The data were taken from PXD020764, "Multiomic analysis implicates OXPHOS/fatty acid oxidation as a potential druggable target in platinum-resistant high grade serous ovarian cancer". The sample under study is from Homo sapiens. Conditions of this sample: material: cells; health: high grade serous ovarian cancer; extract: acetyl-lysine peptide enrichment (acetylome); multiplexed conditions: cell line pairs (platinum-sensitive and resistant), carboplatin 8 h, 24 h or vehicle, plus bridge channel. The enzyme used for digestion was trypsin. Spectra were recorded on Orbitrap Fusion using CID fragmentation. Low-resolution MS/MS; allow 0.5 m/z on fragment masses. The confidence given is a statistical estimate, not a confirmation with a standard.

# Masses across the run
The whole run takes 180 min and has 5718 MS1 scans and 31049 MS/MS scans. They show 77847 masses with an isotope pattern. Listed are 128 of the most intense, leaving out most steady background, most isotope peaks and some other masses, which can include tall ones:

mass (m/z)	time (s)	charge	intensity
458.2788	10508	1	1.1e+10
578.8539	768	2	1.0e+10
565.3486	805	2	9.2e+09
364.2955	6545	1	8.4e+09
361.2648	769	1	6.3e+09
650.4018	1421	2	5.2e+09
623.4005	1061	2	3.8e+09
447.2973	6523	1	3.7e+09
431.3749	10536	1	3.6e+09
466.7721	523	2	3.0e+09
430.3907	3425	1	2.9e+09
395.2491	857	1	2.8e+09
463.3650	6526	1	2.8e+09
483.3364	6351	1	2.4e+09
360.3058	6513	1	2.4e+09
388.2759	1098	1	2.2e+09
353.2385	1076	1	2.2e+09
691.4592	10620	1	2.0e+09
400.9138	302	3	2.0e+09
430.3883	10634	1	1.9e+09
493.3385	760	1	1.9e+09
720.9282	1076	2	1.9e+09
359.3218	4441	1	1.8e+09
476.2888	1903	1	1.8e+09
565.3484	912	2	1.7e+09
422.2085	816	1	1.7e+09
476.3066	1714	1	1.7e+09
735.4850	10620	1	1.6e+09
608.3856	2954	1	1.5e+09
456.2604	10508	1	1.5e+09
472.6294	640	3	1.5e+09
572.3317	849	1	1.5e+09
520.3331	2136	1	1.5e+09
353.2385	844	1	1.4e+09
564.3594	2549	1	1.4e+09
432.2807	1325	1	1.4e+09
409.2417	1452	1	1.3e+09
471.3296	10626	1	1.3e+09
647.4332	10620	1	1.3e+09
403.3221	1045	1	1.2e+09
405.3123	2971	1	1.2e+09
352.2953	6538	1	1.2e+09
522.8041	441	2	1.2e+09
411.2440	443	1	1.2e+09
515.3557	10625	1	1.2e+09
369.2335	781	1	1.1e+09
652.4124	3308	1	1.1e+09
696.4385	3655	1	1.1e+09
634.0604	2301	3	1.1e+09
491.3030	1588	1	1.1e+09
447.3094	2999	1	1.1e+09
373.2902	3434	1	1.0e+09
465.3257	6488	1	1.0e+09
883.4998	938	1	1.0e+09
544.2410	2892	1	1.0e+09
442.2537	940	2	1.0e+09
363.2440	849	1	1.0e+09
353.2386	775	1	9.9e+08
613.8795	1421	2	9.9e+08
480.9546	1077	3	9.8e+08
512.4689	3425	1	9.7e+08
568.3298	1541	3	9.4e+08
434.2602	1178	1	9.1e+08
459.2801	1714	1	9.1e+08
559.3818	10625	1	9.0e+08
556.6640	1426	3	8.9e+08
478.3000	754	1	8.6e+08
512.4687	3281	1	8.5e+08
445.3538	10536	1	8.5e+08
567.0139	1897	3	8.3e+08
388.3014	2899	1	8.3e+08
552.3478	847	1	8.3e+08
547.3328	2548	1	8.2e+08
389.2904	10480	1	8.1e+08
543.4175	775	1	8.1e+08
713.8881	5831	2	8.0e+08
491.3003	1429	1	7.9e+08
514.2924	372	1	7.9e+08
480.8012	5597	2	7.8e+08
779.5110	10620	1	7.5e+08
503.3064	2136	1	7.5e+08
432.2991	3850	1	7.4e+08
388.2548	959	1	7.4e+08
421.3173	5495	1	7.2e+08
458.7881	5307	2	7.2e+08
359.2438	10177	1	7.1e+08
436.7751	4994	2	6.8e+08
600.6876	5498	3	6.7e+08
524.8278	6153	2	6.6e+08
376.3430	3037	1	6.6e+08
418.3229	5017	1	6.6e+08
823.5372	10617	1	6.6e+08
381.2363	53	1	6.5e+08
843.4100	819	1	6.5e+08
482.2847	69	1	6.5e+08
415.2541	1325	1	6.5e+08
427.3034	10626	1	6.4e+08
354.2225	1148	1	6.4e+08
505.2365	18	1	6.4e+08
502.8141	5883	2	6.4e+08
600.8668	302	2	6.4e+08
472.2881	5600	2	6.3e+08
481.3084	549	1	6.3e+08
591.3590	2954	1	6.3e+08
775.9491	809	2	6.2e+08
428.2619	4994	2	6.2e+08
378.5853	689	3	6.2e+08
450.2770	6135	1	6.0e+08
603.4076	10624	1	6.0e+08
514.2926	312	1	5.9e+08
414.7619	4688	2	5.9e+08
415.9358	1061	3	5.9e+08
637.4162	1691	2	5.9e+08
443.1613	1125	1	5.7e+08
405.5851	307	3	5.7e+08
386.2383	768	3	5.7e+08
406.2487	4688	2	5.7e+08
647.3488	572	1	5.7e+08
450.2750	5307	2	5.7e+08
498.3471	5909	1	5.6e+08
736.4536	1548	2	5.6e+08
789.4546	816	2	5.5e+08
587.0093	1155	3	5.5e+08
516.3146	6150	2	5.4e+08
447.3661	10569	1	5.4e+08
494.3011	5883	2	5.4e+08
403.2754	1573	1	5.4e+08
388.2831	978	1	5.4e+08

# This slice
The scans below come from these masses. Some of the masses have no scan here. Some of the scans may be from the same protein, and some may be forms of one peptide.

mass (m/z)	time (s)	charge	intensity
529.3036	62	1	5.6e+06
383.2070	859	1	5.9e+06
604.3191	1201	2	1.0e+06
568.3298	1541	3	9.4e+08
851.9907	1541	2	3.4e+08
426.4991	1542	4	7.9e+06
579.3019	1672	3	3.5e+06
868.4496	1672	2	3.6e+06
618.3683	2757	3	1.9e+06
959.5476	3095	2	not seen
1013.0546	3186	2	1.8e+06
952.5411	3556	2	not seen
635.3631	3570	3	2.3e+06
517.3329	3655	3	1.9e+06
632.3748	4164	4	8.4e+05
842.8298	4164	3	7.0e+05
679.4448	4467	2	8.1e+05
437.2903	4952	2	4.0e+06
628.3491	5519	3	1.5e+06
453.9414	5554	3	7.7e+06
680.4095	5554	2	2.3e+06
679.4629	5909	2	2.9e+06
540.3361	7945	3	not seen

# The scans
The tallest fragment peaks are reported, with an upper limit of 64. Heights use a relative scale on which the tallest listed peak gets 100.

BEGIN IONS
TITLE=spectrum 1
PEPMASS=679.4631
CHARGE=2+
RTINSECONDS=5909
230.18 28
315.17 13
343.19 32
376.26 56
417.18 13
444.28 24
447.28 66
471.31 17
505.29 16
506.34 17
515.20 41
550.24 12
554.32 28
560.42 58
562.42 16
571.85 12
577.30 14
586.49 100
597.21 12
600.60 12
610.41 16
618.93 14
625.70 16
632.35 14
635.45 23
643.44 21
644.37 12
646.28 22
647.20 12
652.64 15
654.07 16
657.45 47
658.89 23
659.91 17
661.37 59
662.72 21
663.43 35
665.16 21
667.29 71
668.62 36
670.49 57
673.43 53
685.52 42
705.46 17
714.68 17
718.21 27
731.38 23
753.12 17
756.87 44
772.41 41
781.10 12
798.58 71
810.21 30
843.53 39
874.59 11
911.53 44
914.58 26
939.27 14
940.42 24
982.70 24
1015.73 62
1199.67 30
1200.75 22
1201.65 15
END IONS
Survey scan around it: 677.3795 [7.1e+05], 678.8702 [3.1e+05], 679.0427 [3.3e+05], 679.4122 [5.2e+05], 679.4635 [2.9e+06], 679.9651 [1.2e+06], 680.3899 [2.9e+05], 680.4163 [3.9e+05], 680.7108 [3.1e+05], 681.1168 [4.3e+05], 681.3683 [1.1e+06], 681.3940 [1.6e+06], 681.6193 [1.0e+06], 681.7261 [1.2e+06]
Best candidate: (tmt)-LTAAVLLAK(tmt) (near certain, 99%)
Ion assignments: 376.26: y1; 447.28: y2; 560.42: y3; 673.43: y4; 772.41: y5; 843.53: y6; 914.58: y7; 1015.73: y8; 343.19: b1; 444.28: b2; 515.20: b3; 586.49: b4; 685.52: b5; 798.58: b6; 911.53: b7; 982.70: b8; 315.17: a1; 670.49: parent-H2O 2+

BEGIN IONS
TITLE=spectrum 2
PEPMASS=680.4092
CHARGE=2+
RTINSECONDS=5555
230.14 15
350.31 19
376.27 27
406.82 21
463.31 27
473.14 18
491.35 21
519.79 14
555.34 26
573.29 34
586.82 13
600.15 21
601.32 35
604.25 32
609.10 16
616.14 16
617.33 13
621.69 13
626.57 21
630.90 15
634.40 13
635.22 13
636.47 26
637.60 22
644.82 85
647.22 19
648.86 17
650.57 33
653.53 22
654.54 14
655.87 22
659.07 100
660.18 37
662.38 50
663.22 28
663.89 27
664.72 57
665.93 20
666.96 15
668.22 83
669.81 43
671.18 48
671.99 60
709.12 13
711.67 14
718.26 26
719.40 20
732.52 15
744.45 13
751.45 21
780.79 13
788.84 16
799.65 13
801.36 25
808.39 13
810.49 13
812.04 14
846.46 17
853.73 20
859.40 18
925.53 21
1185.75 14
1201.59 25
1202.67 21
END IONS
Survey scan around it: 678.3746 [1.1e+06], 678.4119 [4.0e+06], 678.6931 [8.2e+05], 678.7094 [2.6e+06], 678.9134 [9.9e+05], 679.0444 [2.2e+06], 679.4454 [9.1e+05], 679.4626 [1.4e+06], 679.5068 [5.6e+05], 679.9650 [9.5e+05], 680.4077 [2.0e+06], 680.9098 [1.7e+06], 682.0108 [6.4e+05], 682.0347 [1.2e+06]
Best candidate: (tmt)-ANHFLILFR (very likely, 95%)
Ion assignments: 808.39: y6; 925.53: b6; 1185.75: b8; 671.18: parent-H2O 2+

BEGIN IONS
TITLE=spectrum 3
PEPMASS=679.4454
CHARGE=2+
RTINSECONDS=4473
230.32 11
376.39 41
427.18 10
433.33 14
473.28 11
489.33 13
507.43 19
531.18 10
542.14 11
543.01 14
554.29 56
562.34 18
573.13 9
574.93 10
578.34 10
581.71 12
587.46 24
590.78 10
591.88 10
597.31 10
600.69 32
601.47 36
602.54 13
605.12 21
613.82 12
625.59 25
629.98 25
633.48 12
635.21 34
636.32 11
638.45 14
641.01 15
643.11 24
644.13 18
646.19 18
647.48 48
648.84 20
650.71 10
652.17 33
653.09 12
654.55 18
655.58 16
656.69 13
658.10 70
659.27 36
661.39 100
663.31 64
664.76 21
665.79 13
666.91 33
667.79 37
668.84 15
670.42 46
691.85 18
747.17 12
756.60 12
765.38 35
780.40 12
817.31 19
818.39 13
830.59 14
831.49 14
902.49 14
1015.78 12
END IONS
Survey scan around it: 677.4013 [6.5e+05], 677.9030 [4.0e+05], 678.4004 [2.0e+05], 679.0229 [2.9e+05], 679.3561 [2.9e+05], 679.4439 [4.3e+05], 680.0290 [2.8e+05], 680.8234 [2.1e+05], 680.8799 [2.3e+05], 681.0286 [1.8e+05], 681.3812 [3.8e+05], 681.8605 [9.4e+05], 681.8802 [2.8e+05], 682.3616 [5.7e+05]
Best candidate: (tmt)-LIAK(ac)VEGK(tmt) (near certain, 99%)
Ion assignments: 376.39: y1; 433.33: y2; 562.34: y3; 661.39: y4; 902.49: y6; 1015.78: y7; 670.42: parent-H2O 2+

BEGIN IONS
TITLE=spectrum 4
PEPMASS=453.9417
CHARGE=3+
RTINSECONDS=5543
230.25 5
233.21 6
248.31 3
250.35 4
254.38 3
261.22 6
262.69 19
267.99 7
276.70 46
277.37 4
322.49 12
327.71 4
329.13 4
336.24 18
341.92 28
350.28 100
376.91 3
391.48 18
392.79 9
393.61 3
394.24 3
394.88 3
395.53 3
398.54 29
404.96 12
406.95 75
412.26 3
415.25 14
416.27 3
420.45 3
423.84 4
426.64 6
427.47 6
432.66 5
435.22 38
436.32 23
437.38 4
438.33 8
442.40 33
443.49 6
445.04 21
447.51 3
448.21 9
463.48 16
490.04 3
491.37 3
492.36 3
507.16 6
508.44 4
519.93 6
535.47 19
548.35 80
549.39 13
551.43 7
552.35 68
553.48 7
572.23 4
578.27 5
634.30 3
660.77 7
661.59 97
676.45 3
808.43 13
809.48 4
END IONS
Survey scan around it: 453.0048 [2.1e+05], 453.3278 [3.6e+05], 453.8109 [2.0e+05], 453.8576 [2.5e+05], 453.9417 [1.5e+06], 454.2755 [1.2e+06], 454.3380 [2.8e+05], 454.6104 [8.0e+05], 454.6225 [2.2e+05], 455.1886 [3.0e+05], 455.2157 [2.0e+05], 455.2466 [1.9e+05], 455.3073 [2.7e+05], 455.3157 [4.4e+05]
Best candidate: (tmt)-ANHFLILFR (near certain, 99%)
Ion assignments: 435.22: y3; 548.35: y4; 661.59: y5; 808.43: y6; 404.96: y6 2+; 415.25: b2; 552.35: b3; 276.70: b3 2+; 350.28: b4 2+; 406.95: b5 2+; 463.48: b6 2+; 519.93: b7 2+; 448.21: parent-H2O 3+; 416.27: b2 13C; 549.39: y4 13C; 553.48: b3 13C; 809.48: y6 13C

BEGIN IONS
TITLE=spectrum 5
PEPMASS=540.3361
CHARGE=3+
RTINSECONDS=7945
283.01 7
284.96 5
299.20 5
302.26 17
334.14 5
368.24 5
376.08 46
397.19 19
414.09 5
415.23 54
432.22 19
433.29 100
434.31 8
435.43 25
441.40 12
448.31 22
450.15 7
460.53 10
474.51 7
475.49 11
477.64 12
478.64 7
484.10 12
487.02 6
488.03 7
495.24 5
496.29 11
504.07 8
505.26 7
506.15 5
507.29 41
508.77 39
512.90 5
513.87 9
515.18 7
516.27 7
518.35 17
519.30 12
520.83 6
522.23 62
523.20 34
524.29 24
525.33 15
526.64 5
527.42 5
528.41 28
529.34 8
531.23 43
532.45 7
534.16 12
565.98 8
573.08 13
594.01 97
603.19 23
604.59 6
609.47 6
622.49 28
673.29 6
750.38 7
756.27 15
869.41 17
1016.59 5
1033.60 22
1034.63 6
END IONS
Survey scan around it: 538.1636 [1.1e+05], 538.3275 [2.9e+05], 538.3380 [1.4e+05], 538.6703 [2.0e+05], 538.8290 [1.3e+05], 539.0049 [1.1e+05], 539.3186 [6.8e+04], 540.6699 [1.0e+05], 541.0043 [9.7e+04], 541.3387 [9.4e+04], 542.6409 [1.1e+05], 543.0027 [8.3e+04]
Best candidate: (tmt)-VNLAELFK(ac)GK(tmt) (near certain, 99%)
Ion assignments: 376.08: y1; 433.29: y2; 603.19: y3; 302.26: y3 2+; 750.38: y4; 432.22: y5 2+; 756.27: b5; 869.41: b6; 435.43: b6 2+; 1016.59: b7; 508.77: b7 2+; 594.01: b8 2+; 622.49: b9 2+; 415.23: a2 or y2-H2O; 534.16: parent-H2O 3+; 434.31: y2 13C

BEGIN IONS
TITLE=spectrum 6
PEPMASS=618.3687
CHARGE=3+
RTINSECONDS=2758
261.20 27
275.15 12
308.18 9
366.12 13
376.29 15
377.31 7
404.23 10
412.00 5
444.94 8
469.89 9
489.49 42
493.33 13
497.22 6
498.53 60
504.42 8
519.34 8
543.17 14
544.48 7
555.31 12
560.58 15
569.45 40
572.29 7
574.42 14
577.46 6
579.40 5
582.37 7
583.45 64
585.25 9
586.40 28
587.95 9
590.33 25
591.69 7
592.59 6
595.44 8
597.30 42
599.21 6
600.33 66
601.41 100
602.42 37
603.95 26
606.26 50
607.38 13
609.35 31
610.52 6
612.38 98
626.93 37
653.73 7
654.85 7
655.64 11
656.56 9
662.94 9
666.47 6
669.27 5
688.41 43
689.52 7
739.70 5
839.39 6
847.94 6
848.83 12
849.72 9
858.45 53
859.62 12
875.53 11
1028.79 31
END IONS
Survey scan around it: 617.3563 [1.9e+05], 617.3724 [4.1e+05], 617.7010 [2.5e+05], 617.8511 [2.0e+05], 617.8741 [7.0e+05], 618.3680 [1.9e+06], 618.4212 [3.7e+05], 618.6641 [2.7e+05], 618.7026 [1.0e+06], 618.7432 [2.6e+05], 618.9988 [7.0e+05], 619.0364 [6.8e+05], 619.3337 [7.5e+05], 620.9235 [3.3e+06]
Best candidate: (tmt)-TLVLSDK(ac)HSPQK(tmt) (near certain, 99%)
Ion assignments: 376.29: y1; 504.42: y2; 601.41: y3; 688.41: y4; 498.53: y6 2+; 858.45: b6; 583.45: b8 2+; 626.93: b9 2+; 739.70: b11 2+; 493.33: b11 3+; 590.33: y8-H2O 2+; 574.42: b8-H2O 2+; 666.47: b10-H2O 2+; 612.38: parent-H2O 3+; 602.42: y3 13C; 689.52: y4 13C; 859.62: b6 13C

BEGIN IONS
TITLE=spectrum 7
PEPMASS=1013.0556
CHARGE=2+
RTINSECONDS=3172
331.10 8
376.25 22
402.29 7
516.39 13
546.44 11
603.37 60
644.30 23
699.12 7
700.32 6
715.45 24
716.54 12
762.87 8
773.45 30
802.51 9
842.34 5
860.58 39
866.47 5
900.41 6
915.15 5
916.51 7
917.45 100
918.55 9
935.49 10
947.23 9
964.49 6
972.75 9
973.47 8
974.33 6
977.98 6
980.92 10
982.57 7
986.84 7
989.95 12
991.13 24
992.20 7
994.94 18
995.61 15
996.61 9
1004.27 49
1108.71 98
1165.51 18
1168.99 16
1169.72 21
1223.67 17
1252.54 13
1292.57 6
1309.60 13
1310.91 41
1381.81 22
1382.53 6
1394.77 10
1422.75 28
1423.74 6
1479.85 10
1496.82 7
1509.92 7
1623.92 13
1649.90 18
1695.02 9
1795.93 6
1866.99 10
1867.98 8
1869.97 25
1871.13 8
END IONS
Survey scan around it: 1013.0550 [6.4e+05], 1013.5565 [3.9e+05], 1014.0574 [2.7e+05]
Best candidate: (tmt)-TANQASDTFSGIGK(ac)K(tmt) (near certain, 99%)
Ion assignments: 376.25: y1; 546.44: y2; 603.37: y3; 716.54: y4; 773.45: y5; 860.58: y6; 1108.71: y8; 1223.67: y9; 1310.91: y10; 1381.81: y11; 1509.92: y12; 1623.92: y13; 1695.02: y14; 331.10: b1; 402.29: b2; 516.39: b3; 644.30: b4; 715.45: b5; 802.51: b6; 917.45: b7; 1165.51: b9; 1252.54: b10; 1309.60: b11; 1422.75: b12; 1479.85: b13; 1649.90: b14; 900.41: b7-NH3; 1292.57: b11-NH3; 1394.77: a12; 1004.27: parent-H2O 2+; 918.55: b7 13C; 1423.74: b12 13C

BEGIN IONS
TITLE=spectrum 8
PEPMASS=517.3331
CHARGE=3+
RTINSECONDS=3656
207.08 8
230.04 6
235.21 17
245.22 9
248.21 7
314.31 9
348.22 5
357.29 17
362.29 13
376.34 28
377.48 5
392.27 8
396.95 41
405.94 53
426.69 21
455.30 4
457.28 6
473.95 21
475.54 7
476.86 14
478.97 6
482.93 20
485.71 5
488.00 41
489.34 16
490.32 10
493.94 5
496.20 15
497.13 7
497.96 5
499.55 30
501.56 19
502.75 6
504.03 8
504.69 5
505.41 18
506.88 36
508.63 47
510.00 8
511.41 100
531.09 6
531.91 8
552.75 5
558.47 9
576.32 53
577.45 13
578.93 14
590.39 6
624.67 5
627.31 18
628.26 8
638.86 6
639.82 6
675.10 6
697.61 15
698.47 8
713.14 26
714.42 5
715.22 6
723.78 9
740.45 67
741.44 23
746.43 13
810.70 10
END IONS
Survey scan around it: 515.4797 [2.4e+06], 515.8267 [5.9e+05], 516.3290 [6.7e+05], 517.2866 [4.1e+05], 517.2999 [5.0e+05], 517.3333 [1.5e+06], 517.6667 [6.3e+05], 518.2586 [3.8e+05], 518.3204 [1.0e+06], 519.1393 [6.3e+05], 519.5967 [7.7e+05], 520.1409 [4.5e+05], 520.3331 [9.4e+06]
Best candidate: (tmt)-GK(ac)IGLPHSIK(tmt) (very likely, 95%)
Ion assignments: 376.34: y1; 489.34: y2; 245.22: y2 2+; 576.32: y3; 357.29: y4 2+; 405.94: y5 2+; 457.28: b2; 627.31: b4; 314.31: b4 2+; 740.45: b5; 488.00: b7 2+; 578.93: b9-H2O 2+; 511.41: parent-H2O 3+; 377.48: y1 13C; 577.45: y3 13C; 628.26: b4 13C; 741.44: b5 13C

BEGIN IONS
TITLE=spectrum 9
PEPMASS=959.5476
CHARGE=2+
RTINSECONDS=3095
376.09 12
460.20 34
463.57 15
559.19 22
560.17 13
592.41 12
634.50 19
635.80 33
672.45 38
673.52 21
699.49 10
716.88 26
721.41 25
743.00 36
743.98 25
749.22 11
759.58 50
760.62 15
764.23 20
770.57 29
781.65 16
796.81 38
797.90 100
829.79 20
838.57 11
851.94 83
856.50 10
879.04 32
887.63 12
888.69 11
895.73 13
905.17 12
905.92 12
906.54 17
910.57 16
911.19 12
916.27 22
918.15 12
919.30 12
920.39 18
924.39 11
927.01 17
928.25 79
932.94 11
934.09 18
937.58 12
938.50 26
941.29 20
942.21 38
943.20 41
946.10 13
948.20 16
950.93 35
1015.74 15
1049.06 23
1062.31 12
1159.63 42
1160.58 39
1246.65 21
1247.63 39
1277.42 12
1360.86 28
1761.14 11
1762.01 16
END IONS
Best candidate: (tmt)-TEVLSPNSK(ac)VESK(tmt) (near certain, 99%)
Ion assignments: 376.09: y1; 592.41: y3; 1159.63: y8; 1246.65: y9; 460.20: b2; 559.19: b3; 672.45: b4; 759.58: b5; 856.50: b6; 838.57: b6-H2O; 950.93: parent-H2O 2+; 673.52: b4 13C; 760.62: b5 13C; 1160.58: y8 13C

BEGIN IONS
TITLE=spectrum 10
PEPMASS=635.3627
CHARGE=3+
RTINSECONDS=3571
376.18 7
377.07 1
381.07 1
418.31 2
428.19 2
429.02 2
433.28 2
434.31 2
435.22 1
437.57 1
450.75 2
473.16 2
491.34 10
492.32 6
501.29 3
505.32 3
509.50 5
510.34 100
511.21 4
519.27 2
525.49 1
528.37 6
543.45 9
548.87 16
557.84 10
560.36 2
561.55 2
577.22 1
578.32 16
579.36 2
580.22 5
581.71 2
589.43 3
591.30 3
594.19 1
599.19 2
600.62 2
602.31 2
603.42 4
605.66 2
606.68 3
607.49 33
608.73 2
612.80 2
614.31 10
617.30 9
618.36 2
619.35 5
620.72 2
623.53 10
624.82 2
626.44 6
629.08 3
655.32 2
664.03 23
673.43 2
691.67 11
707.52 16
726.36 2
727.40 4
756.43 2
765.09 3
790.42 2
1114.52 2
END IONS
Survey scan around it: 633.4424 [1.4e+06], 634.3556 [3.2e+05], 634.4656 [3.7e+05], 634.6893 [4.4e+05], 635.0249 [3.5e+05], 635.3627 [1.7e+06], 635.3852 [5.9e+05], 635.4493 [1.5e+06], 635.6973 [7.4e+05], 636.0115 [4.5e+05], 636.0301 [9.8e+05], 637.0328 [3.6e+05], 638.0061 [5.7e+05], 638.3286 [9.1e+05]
Best candidate: (tmt)-EQENK(ac)TLVLSDK(tmt) (near certain, 99%)
Ion assignments: 376.18: y1; 491.34: y2; 578.32: y3; 691.67: y4; 790.42: y5; 501.29: b6 2+; 557.84: b7 2+; 607.49: b8 2+; 664.03: b9 2+; 707.52: b10 2+; 548.87: b7-H2O 2+; 377.07: y1 13C; 579.36: y3 13C

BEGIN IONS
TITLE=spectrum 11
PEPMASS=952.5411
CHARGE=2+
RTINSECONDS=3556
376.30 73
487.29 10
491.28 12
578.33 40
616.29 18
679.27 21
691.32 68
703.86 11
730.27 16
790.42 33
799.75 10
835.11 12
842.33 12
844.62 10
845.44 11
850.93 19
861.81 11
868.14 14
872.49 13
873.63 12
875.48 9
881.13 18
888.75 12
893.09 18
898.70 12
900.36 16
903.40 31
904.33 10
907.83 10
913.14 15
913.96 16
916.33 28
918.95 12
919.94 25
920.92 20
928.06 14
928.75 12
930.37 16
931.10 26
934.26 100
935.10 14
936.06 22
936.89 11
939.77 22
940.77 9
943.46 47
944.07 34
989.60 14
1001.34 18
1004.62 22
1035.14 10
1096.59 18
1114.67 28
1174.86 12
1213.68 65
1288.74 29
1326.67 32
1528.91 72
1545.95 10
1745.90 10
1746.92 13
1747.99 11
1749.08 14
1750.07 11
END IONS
Same neutral mass as scan 10, at another charge and at about the same time. Recurring here: that scan's y1, y2, y3, y4 and y5.
Best candidate: (tmt)-EQENK(ac)TLVLSDK(tmt) (near certain, 99%)
Ion assignments: 376.30: y1; 491.28: y2; 578.33: y3; 691.32: y4; 790.42: y5; 903.40: y6; 1004.62: y7; 1288.74: y9; 1545.95: y11; 487.29: b2; 616.29: b3; 730.27: b4; 900.36: b5; 1001.34: b6; 1114.67: b7; 1213.68: b8; 1326.67: b9; 1528.91: b11; 1096.59: b7-H2O; 872.49: a5; 943.46: parent-H2O 2+; 904.33: y6 13C

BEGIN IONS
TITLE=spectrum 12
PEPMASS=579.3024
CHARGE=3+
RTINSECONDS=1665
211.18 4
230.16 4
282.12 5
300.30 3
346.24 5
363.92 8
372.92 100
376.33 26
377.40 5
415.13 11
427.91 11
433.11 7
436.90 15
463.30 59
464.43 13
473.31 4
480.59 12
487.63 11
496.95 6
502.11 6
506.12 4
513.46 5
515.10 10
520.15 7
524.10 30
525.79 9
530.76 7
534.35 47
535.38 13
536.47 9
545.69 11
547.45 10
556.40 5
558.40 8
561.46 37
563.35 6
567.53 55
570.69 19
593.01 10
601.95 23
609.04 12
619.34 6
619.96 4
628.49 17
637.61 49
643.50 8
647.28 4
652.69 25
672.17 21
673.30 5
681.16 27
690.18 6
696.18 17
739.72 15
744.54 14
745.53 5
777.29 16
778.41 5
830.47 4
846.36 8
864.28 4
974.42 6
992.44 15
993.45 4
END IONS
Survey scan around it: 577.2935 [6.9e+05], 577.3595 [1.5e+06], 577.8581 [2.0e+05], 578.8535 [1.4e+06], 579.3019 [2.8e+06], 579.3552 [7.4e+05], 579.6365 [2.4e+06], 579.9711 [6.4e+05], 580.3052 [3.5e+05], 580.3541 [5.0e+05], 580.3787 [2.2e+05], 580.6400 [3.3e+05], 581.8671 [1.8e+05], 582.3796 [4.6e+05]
Best candidate: (ac)-SESSSK(ac)SSQPLASK(tmt) (near certain, 99%)
Ion assignments: 376.33: y1; 463.30: y2; 534.35: y3; 744.54: y5; 372.92: y5 2+; 436.90: y6 2+; 480.59: y7 2+; 524.10: y8 2+; 609.04: y9 2+; 652.69: y10 2+; 696.18: y11 2+; 739.72: y12 2+; 433.11: b4; 520.15: b5; 690.18: b6; 777.29: b7; 864.28: b8; 992.44: b9; 496.95: b9 2+; 545.69: b10 2+; 601.95: b11 2+; 637.61: b12 2+; 681.16: b13 2+; 643.50: y10-H2O 2+; 415.13: b4-H2O; 502.11: b5-H2O; 846.36: b8-H2O; 974.42: b9-H2O; 593.01: b11-H2O 2+; 628.49: b12-H2O 2+; 377.40: y1 13C; 464.43: y2 13C; 535.38: y3 13C; 745.53: y5 13C; 778.41: b7 13C; 993.45: b9 13C

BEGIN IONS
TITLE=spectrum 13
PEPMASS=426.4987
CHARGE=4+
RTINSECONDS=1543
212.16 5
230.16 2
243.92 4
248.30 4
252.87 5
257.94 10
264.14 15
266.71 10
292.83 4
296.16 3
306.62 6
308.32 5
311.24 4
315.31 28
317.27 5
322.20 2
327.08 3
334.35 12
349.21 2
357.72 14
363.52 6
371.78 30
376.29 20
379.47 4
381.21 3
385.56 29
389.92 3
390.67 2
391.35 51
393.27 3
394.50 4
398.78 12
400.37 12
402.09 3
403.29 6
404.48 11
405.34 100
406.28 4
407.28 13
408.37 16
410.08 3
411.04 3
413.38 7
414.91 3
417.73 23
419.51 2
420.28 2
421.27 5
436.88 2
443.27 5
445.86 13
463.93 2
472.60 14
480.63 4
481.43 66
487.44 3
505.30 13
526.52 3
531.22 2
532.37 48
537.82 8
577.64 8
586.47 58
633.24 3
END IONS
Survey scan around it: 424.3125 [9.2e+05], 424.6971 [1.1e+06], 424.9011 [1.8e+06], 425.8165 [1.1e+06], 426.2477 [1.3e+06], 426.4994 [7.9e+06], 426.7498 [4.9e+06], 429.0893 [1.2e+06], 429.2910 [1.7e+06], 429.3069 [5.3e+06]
Best candidate: (tmt)-SSQPLASK(ac)QEK(tmt) (near certain, 99%)
Ion assignments: 376.29: y1; 505.30: y2; 445.86: y5 2+; 481.43: y6 2+; 586.47: y8 2+; 391.35: y8 3+; 532.37: b3; 371.78: b5 2+; 407.28: b6 2+

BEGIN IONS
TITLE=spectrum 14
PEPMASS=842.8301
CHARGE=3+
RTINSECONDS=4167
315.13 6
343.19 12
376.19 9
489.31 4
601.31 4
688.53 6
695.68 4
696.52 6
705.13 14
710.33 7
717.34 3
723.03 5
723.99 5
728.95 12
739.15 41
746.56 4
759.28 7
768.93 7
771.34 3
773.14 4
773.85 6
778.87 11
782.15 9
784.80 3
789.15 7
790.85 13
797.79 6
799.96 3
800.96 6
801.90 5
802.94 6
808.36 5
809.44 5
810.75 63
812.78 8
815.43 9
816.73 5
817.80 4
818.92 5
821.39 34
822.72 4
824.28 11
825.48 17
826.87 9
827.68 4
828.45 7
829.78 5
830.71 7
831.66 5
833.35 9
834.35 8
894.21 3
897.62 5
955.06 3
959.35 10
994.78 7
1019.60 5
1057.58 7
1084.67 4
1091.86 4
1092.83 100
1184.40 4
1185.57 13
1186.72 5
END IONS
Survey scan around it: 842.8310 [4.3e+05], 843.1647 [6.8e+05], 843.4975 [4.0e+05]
Best candidate: (tmt)-IPVAGGDK(ac)AASSK(tmt)PEEIK(tmt) (near certain, 99%)
Ion assignments: 376.19: y1; 489.31: y2; 959.35: y14 2+; 994.78: y15 2+; 1092.83: y17 2+; 728.95: y17 3+; 343.19: b1; 955.06: b15 2+; 1019.60: b16 2+; 821.39: b7-H2O; 833.35: b13-H2O 2+ or b13-NH3 2+

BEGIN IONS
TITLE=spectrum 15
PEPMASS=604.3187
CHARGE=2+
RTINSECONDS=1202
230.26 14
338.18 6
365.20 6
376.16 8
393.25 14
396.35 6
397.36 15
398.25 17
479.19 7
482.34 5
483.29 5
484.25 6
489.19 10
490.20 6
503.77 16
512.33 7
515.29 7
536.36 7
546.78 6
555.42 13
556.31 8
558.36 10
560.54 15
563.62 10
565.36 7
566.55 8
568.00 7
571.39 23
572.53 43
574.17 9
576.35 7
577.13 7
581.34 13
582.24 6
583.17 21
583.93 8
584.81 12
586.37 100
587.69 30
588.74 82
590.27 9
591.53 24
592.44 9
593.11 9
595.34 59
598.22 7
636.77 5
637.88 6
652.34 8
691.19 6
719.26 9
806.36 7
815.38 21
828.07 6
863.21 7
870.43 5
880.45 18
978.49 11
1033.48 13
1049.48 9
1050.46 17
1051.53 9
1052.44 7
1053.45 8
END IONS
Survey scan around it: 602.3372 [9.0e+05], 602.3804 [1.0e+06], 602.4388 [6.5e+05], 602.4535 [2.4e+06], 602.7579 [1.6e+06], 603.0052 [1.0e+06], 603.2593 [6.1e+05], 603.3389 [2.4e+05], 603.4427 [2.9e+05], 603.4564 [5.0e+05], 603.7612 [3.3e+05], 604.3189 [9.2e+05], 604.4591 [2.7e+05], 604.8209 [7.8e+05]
Best candidate: (tmt)-YYYSGK(ac)R (very likely, 90%)
Ion assignments: 489.19: y4; 652.34: y5; 815.38: y6; 393.25: b1; 719.26: b3; 806.36: b4; 863.21: b5; 1033.48: b6; 365.20: a1; 691.19: a3; 595.34: parent-H2O 2+

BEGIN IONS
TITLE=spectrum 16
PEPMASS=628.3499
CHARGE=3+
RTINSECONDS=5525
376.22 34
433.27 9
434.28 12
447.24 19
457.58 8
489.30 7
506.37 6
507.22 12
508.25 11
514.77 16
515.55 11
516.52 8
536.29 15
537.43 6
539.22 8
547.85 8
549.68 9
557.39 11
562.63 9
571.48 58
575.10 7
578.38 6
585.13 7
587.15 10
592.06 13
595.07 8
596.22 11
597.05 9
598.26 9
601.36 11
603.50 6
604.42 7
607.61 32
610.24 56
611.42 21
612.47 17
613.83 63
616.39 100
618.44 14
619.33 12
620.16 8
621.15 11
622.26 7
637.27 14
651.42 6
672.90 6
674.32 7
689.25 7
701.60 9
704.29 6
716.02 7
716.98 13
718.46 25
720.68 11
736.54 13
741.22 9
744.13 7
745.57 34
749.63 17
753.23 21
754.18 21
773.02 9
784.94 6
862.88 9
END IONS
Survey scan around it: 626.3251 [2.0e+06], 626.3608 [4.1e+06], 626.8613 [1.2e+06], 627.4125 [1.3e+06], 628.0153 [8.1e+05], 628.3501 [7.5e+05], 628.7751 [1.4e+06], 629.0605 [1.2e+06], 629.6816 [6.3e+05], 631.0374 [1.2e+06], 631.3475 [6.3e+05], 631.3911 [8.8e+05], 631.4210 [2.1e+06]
Best candidate: no peptide assigned

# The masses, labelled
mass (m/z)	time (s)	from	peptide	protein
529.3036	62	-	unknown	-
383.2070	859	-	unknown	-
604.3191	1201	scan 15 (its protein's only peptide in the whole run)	(tmt)-YYYSGK(ac)R	PHF8 (rests on one peptide)
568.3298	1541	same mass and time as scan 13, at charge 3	(tmt)-SSQPLASK(ac)QEK(tmt)	HMGA1
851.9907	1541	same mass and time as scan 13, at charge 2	(tmt)-SSQPLASK(ac)QEK(tmt)	HMGA1
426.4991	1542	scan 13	(tmt)-SSQPLASK(ac)QEK(tmt)	HMGA1
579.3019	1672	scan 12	(ac)-SESSSK(ac)SSQPLASK(tmt)	HMGA1
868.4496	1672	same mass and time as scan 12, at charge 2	(ac)-SESSSK(ac)SSQPLASK(tmt)	HMGA1
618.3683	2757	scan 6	(tmt)-TLVLSDK(ac)HSPQK(tmt)	KMT2C
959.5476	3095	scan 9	(tmt)-TEVLSPNSK(ac)VESK(tmt)	KMT2C
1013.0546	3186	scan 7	(tmt)-TANQASDTFSGIGK(ac)K(tmt)	ADIRF
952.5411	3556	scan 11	(tmt)-EQENK(ac)TLVLSDK(tmt)	KMT2C
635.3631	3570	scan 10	(tmt)-EQENK(ac)TLVLSDK(tmt)	KMT2C
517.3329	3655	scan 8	(tmt)-GK(ac)IGLPHSIK(tmt)	RBM39
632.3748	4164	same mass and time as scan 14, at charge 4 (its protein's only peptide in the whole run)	(tmt)-IPVAGGDK(ac)AASSK(tmt)PEEIK(tmt)	CCNT1 (rests on one peptide)
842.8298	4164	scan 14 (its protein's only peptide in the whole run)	(tmt)-IPVAGGDK(ac)AASSK(tmt)PEEIK(tmt)	CCNT1 (rests on one peptide)
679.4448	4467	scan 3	(tmt)-LIAK(ac)VEGK(tmt)	EIF5
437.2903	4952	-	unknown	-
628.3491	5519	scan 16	unknown	-
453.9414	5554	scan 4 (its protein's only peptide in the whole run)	(tmt)-ANHFLILFR	CAMSAP3 (rests on one peptide)
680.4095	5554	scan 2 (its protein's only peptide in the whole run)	(tmt)-ANHFLILFR	CAMSAP3 (rests on one peptide)
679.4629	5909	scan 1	(tmt)-LTAAVLLAK(tmt)	PGM2L1
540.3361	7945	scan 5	(tmt)-VNLAELFK(ac)GK(tmt)	PRDX5

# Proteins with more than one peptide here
- Scans 6, 9, 10 and 11: 3 peptides of Histone-lysine N-methyltransferase 2C (KMT2C, Q8NEZ4). These scans cover residues 2798-2814 and 2824-2836 of its 4911 residues.
- Scans 12 and 13: 2 peptides of High mobility group protein HMG-I/HMG-Y (HMGA1, P17096). These scans cover residues 2-18 of its 107 residues.